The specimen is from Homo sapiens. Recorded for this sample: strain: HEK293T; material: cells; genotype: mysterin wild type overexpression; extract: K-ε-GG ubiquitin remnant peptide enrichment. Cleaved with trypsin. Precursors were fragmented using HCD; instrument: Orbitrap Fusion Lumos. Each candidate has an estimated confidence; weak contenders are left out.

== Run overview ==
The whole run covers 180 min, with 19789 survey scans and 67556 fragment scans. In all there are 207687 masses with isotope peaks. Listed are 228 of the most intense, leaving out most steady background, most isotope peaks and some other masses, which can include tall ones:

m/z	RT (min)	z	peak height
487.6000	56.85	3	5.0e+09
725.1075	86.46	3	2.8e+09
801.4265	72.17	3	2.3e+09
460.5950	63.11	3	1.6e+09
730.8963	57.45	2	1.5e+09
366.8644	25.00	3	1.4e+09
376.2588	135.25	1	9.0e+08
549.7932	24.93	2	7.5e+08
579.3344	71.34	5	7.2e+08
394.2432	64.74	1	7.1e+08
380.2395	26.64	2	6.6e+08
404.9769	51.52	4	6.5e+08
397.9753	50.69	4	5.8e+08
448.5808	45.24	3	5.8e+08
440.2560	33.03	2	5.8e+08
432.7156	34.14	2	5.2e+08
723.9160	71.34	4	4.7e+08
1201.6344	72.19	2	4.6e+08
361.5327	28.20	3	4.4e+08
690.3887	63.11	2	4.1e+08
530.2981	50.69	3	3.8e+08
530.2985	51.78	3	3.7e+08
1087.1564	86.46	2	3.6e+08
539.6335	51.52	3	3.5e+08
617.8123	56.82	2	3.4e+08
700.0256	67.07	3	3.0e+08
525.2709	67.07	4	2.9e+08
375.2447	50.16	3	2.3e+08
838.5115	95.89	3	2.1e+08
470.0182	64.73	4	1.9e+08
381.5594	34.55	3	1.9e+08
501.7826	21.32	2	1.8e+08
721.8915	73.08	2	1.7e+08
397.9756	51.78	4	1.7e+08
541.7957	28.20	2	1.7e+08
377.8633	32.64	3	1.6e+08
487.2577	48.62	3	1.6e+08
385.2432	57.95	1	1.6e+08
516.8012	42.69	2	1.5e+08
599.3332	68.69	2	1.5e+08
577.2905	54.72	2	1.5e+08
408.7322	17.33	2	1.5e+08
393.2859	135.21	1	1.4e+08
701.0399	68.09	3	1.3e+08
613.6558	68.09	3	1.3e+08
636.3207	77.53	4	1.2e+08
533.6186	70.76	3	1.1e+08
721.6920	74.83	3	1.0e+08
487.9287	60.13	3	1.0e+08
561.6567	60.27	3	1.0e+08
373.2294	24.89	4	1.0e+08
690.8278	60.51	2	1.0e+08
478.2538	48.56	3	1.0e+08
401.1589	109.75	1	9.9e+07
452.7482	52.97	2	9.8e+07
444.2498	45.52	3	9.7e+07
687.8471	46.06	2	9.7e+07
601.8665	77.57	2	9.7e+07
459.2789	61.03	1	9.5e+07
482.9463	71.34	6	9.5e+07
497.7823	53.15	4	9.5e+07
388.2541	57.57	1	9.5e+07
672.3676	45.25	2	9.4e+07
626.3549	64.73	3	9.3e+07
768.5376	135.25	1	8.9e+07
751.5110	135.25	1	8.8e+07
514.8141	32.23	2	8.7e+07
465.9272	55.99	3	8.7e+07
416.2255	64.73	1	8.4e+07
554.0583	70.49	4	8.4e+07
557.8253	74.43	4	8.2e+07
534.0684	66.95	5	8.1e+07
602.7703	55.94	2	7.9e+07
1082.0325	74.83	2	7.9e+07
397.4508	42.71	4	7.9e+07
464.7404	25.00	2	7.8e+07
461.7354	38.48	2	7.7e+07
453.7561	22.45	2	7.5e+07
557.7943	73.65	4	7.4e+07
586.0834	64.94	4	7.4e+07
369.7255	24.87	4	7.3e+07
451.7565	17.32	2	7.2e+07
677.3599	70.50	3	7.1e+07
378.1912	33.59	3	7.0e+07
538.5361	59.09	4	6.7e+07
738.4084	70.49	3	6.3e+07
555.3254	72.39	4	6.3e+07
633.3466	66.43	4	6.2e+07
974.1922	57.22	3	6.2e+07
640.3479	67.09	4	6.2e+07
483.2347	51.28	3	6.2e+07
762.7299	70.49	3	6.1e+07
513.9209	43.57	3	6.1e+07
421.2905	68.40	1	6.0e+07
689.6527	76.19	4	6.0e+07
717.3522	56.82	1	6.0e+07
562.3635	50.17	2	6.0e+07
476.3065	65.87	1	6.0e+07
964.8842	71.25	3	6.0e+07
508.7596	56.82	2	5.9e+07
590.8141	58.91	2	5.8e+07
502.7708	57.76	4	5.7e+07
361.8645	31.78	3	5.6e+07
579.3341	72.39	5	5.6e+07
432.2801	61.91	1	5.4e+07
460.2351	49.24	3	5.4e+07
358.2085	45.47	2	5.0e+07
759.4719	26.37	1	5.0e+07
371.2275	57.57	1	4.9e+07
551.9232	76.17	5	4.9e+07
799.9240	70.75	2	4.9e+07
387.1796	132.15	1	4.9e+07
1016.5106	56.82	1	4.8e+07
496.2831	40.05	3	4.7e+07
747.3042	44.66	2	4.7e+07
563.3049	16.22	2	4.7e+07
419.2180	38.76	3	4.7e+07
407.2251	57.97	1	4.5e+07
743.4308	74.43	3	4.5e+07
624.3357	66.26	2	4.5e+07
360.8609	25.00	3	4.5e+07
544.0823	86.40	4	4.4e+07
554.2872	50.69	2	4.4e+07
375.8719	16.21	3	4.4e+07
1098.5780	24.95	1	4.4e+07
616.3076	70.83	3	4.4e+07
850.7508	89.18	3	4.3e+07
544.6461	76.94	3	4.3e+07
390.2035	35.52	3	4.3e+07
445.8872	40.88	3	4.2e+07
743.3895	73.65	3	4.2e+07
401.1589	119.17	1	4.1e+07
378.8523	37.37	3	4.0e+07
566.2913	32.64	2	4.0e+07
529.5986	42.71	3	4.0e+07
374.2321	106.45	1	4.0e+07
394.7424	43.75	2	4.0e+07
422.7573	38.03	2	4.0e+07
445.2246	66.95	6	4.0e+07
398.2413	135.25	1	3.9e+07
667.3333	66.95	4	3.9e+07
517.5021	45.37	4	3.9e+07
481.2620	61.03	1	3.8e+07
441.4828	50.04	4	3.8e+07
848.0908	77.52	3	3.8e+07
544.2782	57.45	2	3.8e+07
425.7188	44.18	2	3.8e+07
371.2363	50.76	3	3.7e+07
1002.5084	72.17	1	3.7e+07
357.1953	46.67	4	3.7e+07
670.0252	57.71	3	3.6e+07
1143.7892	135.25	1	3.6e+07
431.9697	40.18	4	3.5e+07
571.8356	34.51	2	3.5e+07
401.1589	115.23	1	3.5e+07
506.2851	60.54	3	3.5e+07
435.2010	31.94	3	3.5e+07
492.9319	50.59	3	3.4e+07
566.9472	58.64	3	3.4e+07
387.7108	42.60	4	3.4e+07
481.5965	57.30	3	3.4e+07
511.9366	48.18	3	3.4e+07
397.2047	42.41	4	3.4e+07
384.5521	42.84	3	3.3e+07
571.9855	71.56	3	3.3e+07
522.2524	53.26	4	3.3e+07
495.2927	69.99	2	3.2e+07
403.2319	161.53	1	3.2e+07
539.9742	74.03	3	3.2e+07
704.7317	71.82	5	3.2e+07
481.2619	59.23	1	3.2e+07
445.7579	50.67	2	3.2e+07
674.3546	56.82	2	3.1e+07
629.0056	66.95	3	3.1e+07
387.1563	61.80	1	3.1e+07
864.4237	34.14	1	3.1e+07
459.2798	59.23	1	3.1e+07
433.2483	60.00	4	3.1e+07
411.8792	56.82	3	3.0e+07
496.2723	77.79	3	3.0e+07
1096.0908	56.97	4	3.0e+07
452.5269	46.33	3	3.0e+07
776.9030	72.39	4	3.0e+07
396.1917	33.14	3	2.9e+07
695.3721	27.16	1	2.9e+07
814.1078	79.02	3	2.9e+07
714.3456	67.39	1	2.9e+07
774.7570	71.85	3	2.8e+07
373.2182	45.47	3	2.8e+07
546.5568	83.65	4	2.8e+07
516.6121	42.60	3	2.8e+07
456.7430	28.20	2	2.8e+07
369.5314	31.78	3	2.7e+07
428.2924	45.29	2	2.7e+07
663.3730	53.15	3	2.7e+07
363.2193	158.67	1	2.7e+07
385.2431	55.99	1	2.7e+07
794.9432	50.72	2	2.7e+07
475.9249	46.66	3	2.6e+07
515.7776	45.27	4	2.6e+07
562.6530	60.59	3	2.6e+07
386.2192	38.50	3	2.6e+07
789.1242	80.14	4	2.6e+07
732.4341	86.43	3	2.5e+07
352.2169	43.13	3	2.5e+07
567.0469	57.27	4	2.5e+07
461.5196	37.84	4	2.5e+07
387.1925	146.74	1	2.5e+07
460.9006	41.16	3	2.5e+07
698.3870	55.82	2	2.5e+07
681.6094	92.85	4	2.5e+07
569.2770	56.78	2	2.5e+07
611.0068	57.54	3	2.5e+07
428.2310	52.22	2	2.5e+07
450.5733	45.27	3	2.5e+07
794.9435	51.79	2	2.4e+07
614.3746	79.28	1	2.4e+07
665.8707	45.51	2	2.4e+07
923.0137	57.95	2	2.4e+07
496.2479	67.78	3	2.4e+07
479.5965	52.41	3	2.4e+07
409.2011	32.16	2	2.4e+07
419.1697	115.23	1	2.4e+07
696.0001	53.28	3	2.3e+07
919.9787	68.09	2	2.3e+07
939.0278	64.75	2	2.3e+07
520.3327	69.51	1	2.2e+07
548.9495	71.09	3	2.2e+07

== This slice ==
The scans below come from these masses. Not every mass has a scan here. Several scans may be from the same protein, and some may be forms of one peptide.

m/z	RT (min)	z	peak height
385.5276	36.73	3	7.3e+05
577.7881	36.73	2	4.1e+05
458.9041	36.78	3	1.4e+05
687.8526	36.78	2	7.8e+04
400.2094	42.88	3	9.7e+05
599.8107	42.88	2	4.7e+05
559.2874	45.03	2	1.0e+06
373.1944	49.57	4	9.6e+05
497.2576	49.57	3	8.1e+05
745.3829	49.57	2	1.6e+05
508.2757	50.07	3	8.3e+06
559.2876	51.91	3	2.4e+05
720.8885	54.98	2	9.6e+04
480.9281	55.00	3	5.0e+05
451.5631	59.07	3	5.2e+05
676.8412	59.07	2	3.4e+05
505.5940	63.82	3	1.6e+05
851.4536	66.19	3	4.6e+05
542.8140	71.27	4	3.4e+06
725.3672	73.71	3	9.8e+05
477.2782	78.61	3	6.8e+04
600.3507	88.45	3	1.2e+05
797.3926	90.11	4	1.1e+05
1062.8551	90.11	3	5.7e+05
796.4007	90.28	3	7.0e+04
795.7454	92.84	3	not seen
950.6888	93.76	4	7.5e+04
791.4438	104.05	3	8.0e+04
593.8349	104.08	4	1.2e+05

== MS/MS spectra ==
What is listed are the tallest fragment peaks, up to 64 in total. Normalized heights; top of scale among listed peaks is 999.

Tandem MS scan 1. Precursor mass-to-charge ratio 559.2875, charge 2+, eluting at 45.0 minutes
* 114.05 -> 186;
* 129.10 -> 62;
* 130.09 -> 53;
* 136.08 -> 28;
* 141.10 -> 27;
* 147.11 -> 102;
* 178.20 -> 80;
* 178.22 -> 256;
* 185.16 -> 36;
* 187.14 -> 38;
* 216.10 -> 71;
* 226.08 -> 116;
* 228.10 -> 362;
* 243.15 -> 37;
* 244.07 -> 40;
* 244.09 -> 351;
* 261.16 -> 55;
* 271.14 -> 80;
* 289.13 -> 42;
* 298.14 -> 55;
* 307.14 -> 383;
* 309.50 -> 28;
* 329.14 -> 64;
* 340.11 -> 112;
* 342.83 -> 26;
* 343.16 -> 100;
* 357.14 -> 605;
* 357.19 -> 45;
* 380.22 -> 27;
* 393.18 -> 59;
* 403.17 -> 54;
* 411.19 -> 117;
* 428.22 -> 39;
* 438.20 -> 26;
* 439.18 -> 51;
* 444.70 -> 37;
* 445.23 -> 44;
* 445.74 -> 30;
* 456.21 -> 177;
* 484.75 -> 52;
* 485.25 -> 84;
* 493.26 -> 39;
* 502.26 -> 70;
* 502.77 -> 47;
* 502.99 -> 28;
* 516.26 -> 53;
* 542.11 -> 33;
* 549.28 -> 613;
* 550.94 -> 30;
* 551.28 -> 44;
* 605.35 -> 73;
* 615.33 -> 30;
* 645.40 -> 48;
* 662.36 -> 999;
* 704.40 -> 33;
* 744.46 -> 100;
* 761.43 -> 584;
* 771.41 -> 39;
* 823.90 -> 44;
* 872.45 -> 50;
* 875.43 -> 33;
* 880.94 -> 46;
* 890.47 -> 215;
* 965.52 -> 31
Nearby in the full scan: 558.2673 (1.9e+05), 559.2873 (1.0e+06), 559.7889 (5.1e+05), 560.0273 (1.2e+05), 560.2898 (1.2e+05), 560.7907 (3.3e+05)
Ions assigned: 114.05 [b1]; 129.10 [y1-18]; 130.09 [y1-17]; 147.11 [y1]; 216.10 [internal NE-28]; 226.08 [internal NE-18]; 228.10 [b2]; 244.09 [internal NE]; 289.13 [y2-18]; 307.14 [y2]; 329.14 [a3]; 340.11 [b3-17]; 343.16 [internal NEV]; 357.14 [b3]; 403.17 [internal K(gg)C(cam)]; 438.20 [b4-18]; 439.18 [b4-17]; 445.74 [y6(2+)]; 456.21 [b4]; 502.77 [y7(2+)]; 516.26 [internal IK(gg)C(cam)]; 549.28 [y3]; 551.28 [b5-18]; 615.33 [internal VIK(gg)C(cam)]; 662.36 [y4]; 761.43 [y5]; 890.47 [y6]
Proposed sequence: (ac)-ANEVIK(gg)C(cam)K
How sure: very strong, 99%
Next best: none found
From: Alcohol dehydrogenase class-3 (ADH5, P11766)

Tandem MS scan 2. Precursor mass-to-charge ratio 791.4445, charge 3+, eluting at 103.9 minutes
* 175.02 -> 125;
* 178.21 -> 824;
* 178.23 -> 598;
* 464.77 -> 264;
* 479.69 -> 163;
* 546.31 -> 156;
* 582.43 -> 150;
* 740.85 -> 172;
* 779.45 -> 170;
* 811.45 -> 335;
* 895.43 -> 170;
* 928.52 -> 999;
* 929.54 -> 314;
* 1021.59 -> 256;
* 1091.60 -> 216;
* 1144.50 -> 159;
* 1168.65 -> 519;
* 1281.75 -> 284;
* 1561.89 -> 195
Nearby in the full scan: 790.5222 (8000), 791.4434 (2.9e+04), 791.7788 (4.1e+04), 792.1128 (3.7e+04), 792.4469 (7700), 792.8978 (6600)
Ions assigned: 464.77 [y8(2+)]; 811.45 [b8]; 928.52 [y8]; 1021.59 [b10]; 1091.60 [y9]; 1168.65 [b11]; 1281.75 [b12]; 1561.89 [y13]
Proposed sequence: SAFLAAHIPLFLYPFLHTVSK
How sure: strong, 90%
Next best: none found
From: CCR4-NOT transcription complex subunit 9 (CNOT9, Q92600)

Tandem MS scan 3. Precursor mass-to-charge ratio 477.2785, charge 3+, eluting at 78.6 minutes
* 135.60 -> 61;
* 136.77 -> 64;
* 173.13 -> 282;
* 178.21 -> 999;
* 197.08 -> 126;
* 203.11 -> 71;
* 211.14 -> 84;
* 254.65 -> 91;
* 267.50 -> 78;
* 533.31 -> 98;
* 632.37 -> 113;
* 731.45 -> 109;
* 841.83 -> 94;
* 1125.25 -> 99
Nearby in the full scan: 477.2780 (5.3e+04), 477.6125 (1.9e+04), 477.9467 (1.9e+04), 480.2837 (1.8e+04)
Ions assigned: 173.13 [a2]; 533.31 [y5]; 632.37 [y6]; 731.45 [y7]
Proposed sequence: SLNAK(gg)AVVAALMK
How sure: strong, 90%
Next best: none found
From: Signal recognition particle receptor subunit alpha (SRPRA, P08240)

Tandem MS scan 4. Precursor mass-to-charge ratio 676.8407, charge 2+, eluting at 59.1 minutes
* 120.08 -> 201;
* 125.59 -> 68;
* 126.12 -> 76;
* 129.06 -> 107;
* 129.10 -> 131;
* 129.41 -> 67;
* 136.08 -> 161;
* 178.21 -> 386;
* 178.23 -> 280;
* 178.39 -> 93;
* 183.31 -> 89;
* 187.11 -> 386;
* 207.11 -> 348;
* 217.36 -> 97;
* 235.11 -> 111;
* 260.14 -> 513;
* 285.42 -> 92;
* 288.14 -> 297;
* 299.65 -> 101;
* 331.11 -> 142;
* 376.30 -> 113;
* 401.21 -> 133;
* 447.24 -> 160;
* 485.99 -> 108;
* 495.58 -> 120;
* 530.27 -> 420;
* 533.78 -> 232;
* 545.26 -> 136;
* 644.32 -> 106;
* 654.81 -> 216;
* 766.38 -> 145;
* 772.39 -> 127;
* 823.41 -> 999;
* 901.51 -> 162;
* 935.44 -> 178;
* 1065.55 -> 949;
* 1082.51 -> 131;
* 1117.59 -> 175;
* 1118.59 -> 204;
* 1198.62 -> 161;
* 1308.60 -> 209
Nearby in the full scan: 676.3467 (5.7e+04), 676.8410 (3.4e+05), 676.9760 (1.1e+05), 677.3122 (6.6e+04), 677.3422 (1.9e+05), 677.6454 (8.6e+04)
Ions assigned: 120.08 [F immonium]; 129.10 [y1-18]; 260.14 [a2]; 288.14 [b2]; 447.24 [y4]; 530.27 [b3]; 766.38 [y7]; 823.41 [y8]; 1065.55 [y9]
Proposed sequence: TWK(gg)GTAFGGWK
How sure: strong, 90%
Next best: none found
From: Alcohol dehydrogenase class-3 (ADH5, P11766)

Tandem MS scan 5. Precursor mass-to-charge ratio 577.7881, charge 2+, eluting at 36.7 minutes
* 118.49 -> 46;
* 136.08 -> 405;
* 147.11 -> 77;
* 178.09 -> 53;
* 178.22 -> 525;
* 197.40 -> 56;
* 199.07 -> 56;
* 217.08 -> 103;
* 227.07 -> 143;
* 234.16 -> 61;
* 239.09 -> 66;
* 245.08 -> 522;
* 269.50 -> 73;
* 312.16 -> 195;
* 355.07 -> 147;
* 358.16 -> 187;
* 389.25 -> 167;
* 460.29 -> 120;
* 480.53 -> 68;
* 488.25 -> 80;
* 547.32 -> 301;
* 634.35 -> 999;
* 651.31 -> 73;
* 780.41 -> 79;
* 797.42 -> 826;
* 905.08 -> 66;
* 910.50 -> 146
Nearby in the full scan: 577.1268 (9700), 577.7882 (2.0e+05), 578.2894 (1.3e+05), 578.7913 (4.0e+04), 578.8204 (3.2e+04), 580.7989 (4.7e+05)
Ions assigned: 136.08 [Y immonium]; 147.11 [y1]; 217.08 [a2]; 227.07 [b2-18]; 245.08 [b2]; 358.16 [b3]; 389.25 [y2]; 460.29 [y3]; 488.25 [internal SSAK(gg)]; 547.32 [y4]; 634.35 [y5]; 797.42 [y6]; 910.50 [y7]
Proposed sequence: EDIYSSAK(gg)K
How sure: strong, 90%
Next best: EDIYSSAKK(gg) - very weak, 5%
The doubt is over which residue is modified.
From: Estradiol 17-beta-dehydrogenase 11 (HSD17B11, Q8NBQ5)

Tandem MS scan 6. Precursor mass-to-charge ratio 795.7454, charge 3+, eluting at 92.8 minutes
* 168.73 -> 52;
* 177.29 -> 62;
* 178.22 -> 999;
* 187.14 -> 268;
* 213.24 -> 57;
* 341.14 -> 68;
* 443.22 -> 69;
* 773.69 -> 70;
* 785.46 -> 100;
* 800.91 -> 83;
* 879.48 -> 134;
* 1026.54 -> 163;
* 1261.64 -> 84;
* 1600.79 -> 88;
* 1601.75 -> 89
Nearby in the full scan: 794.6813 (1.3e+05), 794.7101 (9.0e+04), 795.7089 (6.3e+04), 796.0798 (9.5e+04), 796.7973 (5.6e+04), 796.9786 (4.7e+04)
Ions assigned: 187.14 [a2]; 341.14 [internal PNE]; 785.46 [b6]; 879.48 [y7]; 1026.54 [y8]; 1600.79 [y13]
Proposed sequence: TITK(gg)QVPNESFFNFFNPLK
How sure: weak, 60%
Next best: none found
From: Nucleosome assembly protein 1-like 4 (NAP1L4, Q99733), if the peptide is right

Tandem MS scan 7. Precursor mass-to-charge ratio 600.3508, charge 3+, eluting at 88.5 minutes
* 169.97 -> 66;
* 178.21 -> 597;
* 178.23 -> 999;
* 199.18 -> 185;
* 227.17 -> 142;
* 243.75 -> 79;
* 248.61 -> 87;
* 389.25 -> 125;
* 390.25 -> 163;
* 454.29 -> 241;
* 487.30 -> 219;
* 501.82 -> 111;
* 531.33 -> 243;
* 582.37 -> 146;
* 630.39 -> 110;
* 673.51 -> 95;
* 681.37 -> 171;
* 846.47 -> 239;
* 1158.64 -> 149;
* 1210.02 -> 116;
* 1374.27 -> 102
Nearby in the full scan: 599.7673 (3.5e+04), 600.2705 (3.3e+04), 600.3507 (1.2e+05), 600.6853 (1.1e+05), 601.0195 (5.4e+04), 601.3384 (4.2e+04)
Ions assigned: 199.18 [a2]; 227.17 [b2]; 531.33 [y5]; 630.39 [y6]; 846.47 [y8]; 1158.64 [y11]
Proposed sequence: ILTAK(gg)QALSEVTAALR
How sure: strong, 90%
Next best: none found
From: Stromal interaction molecule 1 (STIM1, Q13586)

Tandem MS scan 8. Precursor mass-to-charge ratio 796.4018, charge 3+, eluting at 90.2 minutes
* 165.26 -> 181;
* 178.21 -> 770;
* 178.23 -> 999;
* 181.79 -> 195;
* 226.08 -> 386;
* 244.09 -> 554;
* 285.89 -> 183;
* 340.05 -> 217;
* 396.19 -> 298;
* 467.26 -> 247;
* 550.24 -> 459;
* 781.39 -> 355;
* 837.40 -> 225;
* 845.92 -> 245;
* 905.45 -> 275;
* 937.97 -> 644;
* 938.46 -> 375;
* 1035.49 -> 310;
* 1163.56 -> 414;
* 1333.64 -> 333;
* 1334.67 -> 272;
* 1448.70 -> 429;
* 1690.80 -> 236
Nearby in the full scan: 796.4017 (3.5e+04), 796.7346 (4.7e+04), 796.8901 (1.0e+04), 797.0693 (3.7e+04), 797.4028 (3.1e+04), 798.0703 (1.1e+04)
Ions assigned: 226.08 [b2-18]; 244.09 [b2]; 396.19 [b4-18]; 550.24 [y4]; 781.39 [y12(2+)]; 837.40 [y13-17(2+)]; 845.92 [y13(2+)]; 905.45 [y6]; 937.97 [y15(2+)]; 1163.56 [y8]; 1333.64 [y10]; 1448.70 [y11]; 1690.80 [y13]
Proposed sequence: ENLGVALEIDGLEEK(gg)LSQC(cam)R
How sure: strong, 90%
Next best: none found
From: Coiled-coil domain-containing protein 167 (CCDC167, Q9P0B6)

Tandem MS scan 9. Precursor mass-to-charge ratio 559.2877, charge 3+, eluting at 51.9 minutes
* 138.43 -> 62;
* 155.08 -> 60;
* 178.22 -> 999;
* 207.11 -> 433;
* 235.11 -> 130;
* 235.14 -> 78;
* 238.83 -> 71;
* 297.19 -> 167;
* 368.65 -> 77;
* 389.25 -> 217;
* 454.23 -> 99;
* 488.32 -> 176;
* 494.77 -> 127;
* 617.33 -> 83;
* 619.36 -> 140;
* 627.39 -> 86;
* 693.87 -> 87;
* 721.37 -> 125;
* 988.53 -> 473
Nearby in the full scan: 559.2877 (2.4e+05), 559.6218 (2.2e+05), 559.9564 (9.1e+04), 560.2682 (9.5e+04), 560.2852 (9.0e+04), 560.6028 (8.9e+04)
Ions assigned: 155.08 [internal GP]; 207.11 [a2]; 235.11 [b2]; 389.25 [y2]; 488.32 [y3]; 494.77 [y8(2+)]; 619.36 [y4]; 721.37 [y13(2+)]; 988.53 [y8]
Proposed sequence: AYGPGIEPTGNMVK(gg)K
How sure: strong, 85%
Next best: none found
From: Filamin-A (FLNA, P21333)

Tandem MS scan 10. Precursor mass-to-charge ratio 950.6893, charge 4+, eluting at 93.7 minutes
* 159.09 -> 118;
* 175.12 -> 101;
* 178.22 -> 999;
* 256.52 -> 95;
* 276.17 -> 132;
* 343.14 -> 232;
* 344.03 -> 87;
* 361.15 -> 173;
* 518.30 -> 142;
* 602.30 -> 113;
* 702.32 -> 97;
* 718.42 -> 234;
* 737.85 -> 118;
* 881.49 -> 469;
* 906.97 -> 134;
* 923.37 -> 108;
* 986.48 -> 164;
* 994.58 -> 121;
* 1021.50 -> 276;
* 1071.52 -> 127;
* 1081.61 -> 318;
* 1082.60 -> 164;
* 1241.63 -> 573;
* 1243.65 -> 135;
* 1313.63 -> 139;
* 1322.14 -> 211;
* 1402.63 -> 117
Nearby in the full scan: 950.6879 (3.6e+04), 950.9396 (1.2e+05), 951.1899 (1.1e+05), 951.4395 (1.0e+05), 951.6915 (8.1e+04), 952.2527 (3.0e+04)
Ions assigned: 159.09 [W immonium]; 175.12 [y1]; 276.17 [y2]; 343.14 [b3-18]; 361.15 [b3]; 518.30 [y3]; 602.30 [internal PSGNFV]; 718.42 [y5]; 881.49 [y6]; 923.37 [b8]; 994.58 [y7]; 1021.50 [y17(2+)]; 1081.61 [y8]; 1241.63 [y9]; 1313.63 [y23-17(2+)]; 1322.14 [y23(2+)]
Proposed sequence: SSWVMTC(cam)AYAPSGNFVAC(cam)GGLDNIC(cam)SIYSLK(gg)TR
How sure: strong, 90%
Next best: none found
From: Guanine nucleotide-binding protein G(I)/G(S)/G(T) subunit beta-2 (GNB2, P62879)

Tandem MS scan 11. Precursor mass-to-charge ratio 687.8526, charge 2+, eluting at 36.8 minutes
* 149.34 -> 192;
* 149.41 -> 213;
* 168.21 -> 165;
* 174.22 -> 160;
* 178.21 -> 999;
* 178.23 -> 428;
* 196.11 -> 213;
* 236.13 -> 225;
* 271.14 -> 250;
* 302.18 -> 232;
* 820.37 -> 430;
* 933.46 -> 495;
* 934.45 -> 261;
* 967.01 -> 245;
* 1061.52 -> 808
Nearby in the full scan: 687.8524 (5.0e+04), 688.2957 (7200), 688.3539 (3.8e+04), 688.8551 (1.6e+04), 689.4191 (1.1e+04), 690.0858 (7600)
Ions assigned: 820.37 [y7]; 933.46 [y8]; 1061.52 [y9]
Proposed sequence: AK(gg)QLSSVQEDR
How sure: strong, 90%
Next best: none found
From: Condensin-2 complex subunit H2 (NCAPH2, Q6IBW4)

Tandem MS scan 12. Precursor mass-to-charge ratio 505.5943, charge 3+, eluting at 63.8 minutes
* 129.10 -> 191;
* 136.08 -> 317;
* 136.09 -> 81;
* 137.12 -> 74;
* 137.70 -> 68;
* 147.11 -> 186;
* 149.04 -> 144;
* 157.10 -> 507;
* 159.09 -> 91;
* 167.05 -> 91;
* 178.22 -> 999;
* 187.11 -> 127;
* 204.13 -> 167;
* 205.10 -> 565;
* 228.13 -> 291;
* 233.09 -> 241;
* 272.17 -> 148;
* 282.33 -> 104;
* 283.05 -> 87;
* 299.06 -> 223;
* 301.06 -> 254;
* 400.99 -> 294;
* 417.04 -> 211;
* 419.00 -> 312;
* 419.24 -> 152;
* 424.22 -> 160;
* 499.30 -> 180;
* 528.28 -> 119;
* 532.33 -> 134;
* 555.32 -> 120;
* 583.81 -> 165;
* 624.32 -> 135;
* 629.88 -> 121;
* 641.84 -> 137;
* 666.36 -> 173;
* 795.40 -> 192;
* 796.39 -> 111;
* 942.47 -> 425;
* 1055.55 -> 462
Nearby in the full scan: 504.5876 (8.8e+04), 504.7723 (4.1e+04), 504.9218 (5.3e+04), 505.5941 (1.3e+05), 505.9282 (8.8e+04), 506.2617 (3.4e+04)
Ions assigned: 129.10 [y1-18]; 136.08 [Y immonium]; 147.11 [y1]; 187.11 [y2-17]; 204.13 [y2]; 205.10 [a2]; 228.13 [internal VQ]; 233.09 [b2]; 424.22 [y4]; 528.28 [y8(2+)]; 583.81 [y9-17(2+)]; 641.84 [y10(2+)]; 666.36 [y5]; 795.40 [y6]; 942.47 [y7]; 1055.55 [y8]
Proposed sequence: TMVQLFEK(gg)GYGK
How sure: very strong, 99%
Next best: none found
From: Signal recognition particle receptor subunit alpha (SRPRA, P08240)

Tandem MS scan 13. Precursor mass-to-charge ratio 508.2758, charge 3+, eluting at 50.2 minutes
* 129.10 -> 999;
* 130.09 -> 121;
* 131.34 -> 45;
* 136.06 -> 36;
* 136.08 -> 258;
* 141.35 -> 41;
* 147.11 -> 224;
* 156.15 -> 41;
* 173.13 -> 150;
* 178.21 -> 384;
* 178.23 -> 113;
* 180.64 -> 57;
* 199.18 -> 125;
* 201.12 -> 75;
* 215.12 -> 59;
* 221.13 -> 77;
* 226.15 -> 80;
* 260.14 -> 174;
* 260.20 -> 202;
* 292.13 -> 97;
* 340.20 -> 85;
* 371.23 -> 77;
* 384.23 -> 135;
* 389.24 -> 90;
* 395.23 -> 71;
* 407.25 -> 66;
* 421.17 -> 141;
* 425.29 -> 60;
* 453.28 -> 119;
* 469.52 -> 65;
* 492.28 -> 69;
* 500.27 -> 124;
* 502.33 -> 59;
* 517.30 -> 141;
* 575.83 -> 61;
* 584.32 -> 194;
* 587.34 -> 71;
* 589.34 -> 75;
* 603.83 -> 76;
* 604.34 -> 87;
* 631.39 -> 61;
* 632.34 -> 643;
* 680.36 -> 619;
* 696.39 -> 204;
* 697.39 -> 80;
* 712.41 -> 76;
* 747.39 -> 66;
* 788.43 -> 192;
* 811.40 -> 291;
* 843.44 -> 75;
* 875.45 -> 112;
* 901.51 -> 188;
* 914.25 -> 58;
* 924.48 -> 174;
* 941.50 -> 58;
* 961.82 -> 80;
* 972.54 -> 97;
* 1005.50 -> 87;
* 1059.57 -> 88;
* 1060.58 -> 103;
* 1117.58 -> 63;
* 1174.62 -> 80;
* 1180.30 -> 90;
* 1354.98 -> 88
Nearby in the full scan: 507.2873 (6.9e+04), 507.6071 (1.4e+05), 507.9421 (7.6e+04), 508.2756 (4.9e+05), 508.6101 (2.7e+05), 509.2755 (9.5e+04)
Ions assigned: 129.10 [y1-18]; 130.09 [y1-17]; 136.08 [Y immonium]; 147.11 [y1]; 260.14 [b2]; 260.20 [y2]; 371.23 [y3-18]; 389.24 [y3]; 421.17 [internal YQE]; 453.28 [internal PK(gg)L]; 500.27 [y4-17]; 517.30 [y4]; 584.32 [internal PK(gg)LM]; 632.34 [y9(2+)]; 680.36 [y5]; 696.39 [y10(2+)]; 712.41 [b5]; 747.39 [internal PK(gg)LMY]; 811.40 [y6]; 875.45 [internal PK(gg)LMYQ]; 924.48 [y7]
Proposed sequence: MKPK(gg)LMYQELK
How sure: very strong, 99%
Next best: none found
From: 5'-3' exonuclease PLD3 (PLD3, Q8IV08)

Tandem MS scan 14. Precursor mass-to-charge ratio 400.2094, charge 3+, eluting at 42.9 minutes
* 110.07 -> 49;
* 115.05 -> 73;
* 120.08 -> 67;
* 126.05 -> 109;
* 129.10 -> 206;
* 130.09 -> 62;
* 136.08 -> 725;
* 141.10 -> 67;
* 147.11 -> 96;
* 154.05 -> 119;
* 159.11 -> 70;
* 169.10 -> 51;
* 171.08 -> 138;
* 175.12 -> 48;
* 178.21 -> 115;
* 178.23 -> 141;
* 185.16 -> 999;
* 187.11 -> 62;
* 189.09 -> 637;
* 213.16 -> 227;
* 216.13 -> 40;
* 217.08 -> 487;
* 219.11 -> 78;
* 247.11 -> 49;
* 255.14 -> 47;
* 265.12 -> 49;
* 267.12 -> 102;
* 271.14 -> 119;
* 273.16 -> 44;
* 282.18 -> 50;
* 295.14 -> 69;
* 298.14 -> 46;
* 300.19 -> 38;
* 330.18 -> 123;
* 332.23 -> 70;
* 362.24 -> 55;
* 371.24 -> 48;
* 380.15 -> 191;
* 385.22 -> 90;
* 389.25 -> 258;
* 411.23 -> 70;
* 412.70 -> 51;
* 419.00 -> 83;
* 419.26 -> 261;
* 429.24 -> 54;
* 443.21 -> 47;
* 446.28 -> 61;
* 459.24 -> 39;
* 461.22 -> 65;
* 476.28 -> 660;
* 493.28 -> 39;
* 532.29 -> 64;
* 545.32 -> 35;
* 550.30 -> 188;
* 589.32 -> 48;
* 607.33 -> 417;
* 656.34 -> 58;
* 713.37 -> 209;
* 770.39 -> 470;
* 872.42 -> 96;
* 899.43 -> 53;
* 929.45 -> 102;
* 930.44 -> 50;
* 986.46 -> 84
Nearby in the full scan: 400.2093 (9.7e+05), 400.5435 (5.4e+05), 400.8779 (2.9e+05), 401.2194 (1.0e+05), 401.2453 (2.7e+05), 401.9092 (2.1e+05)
Ions assigned: 129.10 [y1-18]; 130.09 [y1-17]; 136.08 [Y immonium]; 147.11 [y1]; 159.11 [internal VS-28]; 169.10 [internal VS-18]; 185.16 [a2]; 187.11 [internal VS]; 189.09 [internal SE-28]; 213.16 [b2]; 217.08 [internal SE]; 282.18 [b3-18]; 300.19 [b3]; 330.18 [internal SK(gg)]; 371.24 [y2-18]; 380.15 [internal SEY]; 389.25 [y2]; 411.23 [b4-18]; 429.24 [b4]; 461.22 [internal MSK(gg)]; 476.28 [y3]; 589.32 [y4-18]; 607.33 [y4]; 770.39 [y5]; 899.43 [y6]; 986.46 [y7]
Proposed sequence: LVSEYMSK(gg)K
How sure: very strong, 99%
Next best: none found
From: Alcohol dehydrogenase class-3 (ADH5, P11766)

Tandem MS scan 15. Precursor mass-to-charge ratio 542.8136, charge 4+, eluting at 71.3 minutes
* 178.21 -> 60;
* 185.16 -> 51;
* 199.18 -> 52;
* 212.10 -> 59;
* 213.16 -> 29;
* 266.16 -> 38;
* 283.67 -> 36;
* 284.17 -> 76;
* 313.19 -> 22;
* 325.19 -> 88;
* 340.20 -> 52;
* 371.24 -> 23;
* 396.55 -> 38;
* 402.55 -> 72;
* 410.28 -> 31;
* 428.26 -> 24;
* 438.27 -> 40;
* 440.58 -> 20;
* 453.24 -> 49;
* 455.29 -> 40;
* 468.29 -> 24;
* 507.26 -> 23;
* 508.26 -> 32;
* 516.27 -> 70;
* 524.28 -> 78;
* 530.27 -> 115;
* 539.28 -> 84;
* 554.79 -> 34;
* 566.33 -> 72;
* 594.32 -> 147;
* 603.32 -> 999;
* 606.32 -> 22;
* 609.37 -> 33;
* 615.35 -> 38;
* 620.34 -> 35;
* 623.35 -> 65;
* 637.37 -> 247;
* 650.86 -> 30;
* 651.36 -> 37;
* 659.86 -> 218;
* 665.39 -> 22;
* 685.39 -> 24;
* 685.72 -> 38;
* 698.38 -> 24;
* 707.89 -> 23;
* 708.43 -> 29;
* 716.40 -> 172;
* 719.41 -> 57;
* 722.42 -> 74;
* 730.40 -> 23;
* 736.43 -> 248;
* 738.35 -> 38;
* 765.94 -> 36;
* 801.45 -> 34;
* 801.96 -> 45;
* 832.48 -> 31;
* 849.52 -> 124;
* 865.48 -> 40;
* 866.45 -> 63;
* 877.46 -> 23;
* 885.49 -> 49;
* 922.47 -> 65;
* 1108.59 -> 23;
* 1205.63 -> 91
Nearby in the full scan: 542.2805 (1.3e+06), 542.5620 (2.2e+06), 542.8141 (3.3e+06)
Ions assigned: 325.19 [b3]; 410.28 [a4]; 438.27 [b4]; 615.35 [y15(3+)]; 623.35 [y10(2+)]; 685.72 [y17(3+)]; 801.45 [y13(2+)]; 801.96 [y13(2+)+i]
Proposed sequence: LPNLESLRPRSQLM(ox)LTRK
How sure: strong, 90%
Next best: none found
From: KAT8 regulatory NSL complex subunit 1 (KANSL1, Q7Z3B3)

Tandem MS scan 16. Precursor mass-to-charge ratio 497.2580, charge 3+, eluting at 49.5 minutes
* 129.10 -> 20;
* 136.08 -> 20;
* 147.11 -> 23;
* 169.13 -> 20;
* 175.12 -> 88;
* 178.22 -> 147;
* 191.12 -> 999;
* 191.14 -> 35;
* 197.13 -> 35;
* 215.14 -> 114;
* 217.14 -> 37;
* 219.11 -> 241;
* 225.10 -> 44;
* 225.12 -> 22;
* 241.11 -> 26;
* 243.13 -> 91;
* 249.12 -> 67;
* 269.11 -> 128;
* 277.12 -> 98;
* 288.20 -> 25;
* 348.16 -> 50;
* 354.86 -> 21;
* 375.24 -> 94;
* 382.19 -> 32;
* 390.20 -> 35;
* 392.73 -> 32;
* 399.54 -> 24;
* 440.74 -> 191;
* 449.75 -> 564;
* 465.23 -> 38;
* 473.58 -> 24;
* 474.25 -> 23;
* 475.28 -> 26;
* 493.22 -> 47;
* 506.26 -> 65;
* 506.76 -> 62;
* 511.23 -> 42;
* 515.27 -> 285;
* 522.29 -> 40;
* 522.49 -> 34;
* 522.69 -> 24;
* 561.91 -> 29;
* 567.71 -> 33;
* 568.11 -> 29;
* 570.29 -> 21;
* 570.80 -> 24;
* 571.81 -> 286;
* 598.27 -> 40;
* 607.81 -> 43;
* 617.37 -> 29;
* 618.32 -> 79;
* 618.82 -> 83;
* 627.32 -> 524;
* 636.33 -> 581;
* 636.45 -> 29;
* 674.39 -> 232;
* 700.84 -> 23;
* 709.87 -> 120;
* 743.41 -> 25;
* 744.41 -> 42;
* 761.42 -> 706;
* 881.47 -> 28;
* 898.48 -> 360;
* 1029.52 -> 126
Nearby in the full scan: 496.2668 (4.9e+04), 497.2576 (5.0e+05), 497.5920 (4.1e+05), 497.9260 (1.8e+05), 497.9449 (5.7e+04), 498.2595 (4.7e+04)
Ions assigned: 175.12 [y1]; 191.12 [a2]; 215.14 [internal EL-28]; 219.11 [b2]; 225.10 [internal HS]; 225.12 [internal EL-18]; 241.11 [internal MH-28]; 243.13 [internal EL]; 249.12 [internal FE-28]; 269.11 [internal MH]; 277.12 [internal FE]; 288.20 [y2]; 348.16 [b3]; 375.24 [y3]; 382.19 [internal LMH]; 390.20 [internal FEL]; 440.74 [y7-18(2+)]; 449.75 [y7(2+)]; 473.58 [y11(3+)]; 506.26 [y8-18(2+)]; 506.76 [y8-17(2+)]; 511.23 [internal ELMH]; 515.27 [y8(2+)]; 571.81 [y9(2+)]; 617.37 [y4]; 627.32 [y10-18(2+)]; 636.33 [y10(2+)]; 674.39 [y5]; 709.87 [y11(2+)]; 743.41 [y6-18]; 761.42 [y6]; 898.48 [y7]; 1029.52 [y8]
Proposed sequence: AFELMHSGK(gg)SIR
How sure: very strong, 99%
Next best: none found
From: Alcohol dehydrogenase class-3 (ADH5, P11766)

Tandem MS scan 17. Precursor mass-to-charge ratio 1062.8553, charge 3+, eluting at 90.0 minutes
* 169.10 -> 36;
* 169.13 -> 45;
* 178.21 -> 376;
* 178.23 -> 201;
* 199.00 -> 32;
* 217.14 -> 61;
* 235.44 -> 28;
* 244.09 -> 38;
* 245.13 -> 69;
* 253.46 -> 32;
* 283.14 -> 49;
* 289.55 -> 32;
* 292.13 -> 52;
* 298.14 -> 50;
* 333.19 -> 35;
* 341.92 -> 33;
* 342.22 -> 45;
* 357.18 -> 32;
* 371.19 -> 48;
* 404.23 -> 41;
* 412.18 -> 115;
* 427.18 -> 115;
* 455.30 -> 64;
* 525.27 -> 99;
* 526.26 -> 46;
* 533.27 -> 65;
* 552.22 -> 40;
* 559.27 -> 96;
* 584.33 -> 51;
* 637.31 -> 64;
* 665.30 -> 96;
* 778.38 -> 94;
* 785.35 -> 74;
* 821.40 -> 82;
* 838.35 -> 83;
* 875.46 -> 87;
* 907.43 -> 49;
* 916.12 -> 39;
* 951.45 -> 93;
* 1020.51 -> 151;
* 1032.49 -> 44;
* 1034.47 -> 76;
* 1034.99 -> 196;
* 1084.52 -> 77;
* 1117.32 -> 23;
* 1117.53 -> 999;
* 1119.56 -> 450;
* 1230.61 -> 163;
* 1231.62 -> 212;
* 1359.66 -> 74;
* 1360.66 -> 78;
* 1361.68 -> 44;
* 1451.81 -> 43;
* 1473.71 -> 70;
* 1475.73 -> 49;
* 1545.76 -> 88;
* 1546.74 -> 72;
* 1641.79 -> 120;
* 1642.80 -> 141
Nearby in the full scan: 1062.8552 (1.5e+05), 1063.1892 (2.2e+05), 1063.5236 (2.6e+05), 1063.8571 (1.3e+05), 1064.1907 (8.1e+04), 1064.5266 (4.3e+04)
Ions assigned: 169.10 [internal PA]; 217.14 [a2]; 245.13 [b2]; 283.14 [internal PAN]; 292.13 [internal YQ]; 298.14 [internal PAE]; 333.19 [y2]; 342.22 [internal K(gg)V]; 357.18 [internal NEL]; 371.19 [internal QEL]; 404.23 [y3]; 412.18 [internal EPAN]; 427.18 [internal PAEE]; 525.27 [internal PANEL]; 533.27 [y4]; 559.27 [y9(2+)]; 584.33 [internal ELK(gg)V]; 665.30 [b5]; 778.38 [b6]; 821.40 [y14(2+)]; 1020.51 [b7]; 1034.47 [y18(2+)]; 1117.53 [y9]; 1230.61 [y10]; 1231.62 [y10+i]; 1359.66 [y11]; 1360.66 [y11+i]; 1473.71 [y12]; 1545.76 [b12]; 1641.79 [y14]; 1642.80 [b13]
Proposed sequence: LMYQELK(gg)VPAEEPANELPMNEIEAWK
How sure: very strong, 99%
Next best: none found
From: 5'-3' exonuclease PLD3 (PLD3, Q8IV08)

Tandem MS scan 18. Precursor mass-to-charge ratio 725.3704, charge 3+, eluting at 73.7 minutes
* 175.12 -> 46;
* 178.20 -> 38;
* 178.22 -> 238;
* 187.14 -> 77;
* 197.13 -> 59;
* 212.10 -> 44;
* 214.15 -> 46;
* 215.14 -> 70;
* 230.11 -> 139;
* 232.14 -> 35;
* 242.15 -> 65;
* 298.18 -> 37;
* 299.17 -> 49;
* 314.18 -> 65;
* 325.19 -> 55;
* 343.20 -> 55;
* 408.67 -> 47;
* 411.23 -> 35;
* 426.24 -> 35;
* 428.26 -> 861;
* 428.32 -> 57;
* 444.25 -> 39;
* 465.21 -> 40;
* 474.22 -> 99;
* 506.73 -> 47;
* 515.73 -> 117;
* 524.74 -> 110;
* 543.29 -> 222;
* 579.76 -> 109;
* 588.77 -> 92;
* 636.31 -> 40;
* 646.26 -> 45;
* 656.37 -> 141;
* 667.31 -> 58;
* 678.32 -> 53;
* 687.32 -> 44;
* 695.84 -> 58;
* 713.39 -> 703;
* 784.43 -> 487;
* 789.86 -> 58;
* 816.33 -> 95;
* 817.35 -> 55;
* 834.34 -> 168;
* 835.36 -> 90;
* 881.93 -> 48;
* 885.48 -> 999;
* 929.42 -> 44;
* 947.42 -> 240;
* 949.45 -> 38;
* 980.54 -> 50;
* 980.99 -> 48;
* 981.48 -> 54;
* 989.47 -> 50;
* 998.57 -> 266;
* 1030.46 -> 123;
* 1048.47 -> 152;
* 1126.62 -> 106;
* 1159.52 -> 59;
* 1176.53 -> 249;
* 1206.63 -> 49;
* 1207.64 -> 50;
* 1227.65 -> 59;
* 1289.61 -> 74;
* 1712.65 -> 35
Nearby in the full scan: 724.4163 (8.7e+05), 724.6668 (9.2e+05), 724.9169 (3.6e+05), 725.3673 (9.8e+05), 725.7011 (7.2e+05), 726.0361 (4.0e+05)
Ions assigned: 175.12 [y1]; 187.14 [internal TL-28]; 197.13 [internal PV]; 212.10 [internal TQ-18]; 214.15 [internal QI-28]; 215.14 [internal TL]; 230.11 [internal TQ]; 232.14 [y2]; 242.15 [internal QI]; 314.18 [b2]; 325.19 [internal LTQ-18]; 343.20 [internal LTQ]; 408.67 [b7-18(2+)]; 411.23 [y4-17]; 428.26 [y4]; 444.25 [internal TLTQ]; 465.21 [b8-18(2+)]; 474.22 [b3]; 515.73 [b9-18(2+)]; 524.74 [b9(2+)]; 543.29 [y5]; 579.76 [b10-18(2+)]; 588.77 [b10(2+)]; 636.31 [b11-18(2+)]; 646.26 [b5]; 656.37 [y6]; 687.32 [b12-17(2+)]; 695.84 [b12(2+)]; 713.39 [y7]; 784.43 [y8]; 816.33 [b7-18]; 834.34 [b7]; 885.48 [y9]; 929.42 [b8-18]; 947.42 [b8]; 980.54 [y10-18]; 998.57 [y10]; 1030.46 [b9-18]; 1048.47 [b9]; 1126.62 [y11]; 1159.52 [b10-17]; 1176.53 [b10]; 1227.65 [y12]; 1289.61 [b11]
Proposed sequence: K(gg)AC(cam)GDSTLTQITAGLDPVGR
How sure: very strong, 99%
Next best: none found
From: Guanine nucleotide-binding protein G(I)/G(S)/G(T) subunit beta-2 (GNB2, P62879)

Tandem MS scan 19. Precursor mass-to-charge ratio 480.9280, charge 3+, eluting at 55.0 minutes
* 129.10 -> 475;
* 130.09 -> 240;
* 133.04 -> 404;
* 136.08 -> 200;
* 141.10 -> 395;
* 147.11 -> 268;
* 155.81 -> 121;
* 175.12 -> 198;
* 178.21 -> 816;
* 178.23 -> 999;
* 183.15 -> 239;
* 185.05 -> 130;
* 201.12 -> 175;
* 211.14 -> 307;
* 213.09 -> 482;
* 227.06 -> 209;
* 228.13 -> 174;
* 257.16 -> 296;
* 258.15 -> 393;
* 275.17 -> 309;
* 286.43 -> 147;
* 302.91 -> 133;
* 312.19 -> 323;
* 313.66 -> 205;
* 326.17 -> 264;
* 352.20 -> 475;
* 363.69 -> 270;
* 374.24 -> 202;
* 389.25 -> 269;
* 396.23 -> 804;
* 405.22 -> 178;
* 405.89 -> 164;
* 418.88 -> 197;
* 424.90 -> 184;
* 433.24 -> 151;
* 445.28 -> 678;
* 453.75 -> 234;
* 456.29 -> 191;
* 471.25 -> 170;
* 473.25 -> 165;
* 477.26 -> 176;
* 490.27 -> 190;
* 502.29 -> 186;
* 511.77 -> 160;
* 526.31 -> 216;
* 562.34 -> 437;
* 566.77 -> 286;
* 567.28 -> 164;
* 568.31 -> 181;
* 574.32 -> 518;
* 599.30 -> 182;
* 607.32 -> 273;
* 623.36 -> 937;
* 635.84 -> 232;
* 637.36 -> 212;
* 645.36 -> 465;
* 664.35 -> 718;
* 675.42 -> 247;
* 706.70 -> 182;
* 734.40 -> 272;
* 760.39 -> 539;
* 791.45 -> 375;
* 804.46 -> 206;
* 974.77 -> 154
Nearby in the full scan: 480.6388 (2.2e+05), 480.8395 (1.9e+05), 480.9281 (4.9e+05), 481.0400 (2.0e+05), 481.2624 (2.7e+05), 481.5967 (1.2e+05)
Ions assigned: 129.10 [y1-18]; 130.09 [y1-17]; 147.11 [y1]; 183.15 [a2]; 211.14 [b2]; 257.16 [y2-18]; 258.15 [y2-17]; 275.17 [y2]; 326.17 [b3]; 374.24 [y3]; 445.28 [y4]; 568.31 [internal PDLK(gg)]; 574.32 [y5]; 645.36 [y6]; 664.35 [y11(2+)]; 760.39 [y7]
Proposed sequence: LPDLK(gg)DAEAVQK
How sure: very strong, 99%
Next best: none found
From: Mitochondrial import receptor subunit TOM20 homolog (TOMM20, Q15388)

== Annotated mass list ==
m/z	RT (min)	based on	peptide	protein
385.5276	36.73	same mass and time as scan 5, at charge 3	EDIYSSAK(gg)K (site uncertain)	HSD17B11
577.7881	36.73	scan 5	EDIYSSAK(gg)K (site uncertain)	HSD17B11
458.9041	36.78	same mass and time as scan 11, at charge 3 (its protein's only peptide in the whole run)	AK(gg)QLSSVQEDR	NCAPH2 (rests on one peptide)
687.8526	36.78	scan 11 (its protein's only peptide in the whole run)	AK(gg)QLSSVQEDR	NCAPH2 (rests on one peptide)
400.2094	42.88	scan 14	LVSEYMSK(gg)K	ADH5
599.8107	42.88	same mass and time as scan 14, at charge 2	LVSEYMSK(gg)K	ADH5
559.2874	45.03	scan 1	(ac)-ANEVIK(gg)C(cam)K	ADH5
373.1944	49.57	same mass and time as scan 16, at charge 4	AFELMHSGK(gg)SIR	ADH5
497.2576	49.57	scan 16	AFELMHSGK(gg)SIR	ADH5
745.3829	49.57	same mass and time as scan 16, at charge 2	AFELMHSGK(gg)SIR	ADH5
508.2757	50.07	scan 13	MKPK(gg)LMYQELK	PLD3
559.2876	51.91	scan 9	AYGPGIEPTGNMVK(gg)K	FLNA
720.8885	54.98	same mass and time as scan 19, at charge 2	LPDLK(gg)DAEAVQK	TOMM20
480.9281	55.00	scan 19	LPDLK(gg)DAEAVQK	TOMM20
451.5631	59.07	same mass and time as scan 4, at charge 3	TWK(gg)GTAFGGWK	ADH5
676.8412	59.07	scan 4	TWK(gg)GTAFGGWK	ADH5
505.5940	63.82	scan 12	TMVQLFEK(gg)GYGK	SRPRA
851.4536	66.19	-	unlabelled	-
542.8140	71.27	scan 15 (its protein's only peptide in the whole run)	LPNLESLRPRSQLM(ox)LTRK	KANSL1 (rests on one peptide)
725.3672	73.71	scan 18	K(gg)AC(cam)GDSTLTQITAGLDPVGR	GNB2
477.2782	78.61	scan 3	SLNAK(gg)AVVAALMK	SRPRA
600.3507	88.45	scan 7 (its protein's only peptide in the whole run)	ILTAK(gg)QALSEVTAALR	STIM1 (rests on one peptide)
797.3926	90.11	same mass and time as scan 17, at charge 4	LMYQELK(gg)VPAEEPANELPMNEIEAWK	PLD3
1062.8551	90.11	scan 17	LMYQELK(gg)VPAEEPANELPMNEIEAWK	PLD3
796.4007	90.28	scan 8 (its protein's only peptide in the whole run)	ENLGVALEIDGLEEK(gg)LSQC(cam)R	CCDC167 (rests on one peptide)
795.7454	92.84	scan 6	TITK(gg)QVPNESFFNFFNPLK (uncertain)	NAP1L4, if the peptide is right
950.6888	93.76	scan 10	SSWVMTC(cam)AYAPSGNFVAC(cam)GGLDNIC(cam)SIYSLK(gg)TR	GNB2
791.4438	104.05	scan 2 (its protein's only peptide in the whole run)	SAFLAAHIPLFLYPFLHTVSK	CNOT9 (rests on one peptide)
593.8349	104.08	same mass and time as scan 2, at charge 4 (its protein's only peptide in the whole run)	SAFLAAHIPLFLYPFLHTVSK	CNOT9 (rests on one peptide)

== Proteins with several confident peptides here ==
- Scans 1, 4, 14 and 16: 4 peptides of Alcohol dehydrogenase class-3 (ADH5, P11766). These scans cover residues 2-9, 313-323, 331-339 and 358-369 of its 374 residues.
- Scans 3 and 12: 2 peptides of Signal recognition particle receptor subunit alpha (SRPRA, P08240). These scans cover residues 485-496 and 625-637 of its 638 residues.
- Scans 10 and 18: 2 peptides of Guanine nucleotide-binding protein G(I)/G(S)/G(T) subunit beta-2 (GNB2, P62879). These scans cover residues 23-42 and 97-129 of its 340 residues.
- Scans 13 and 17: 2 peptides of 5'-3' exonuclease PLD3 (PLD3, Q8IV08). These scans cover residues 1-30 of its 490 residues.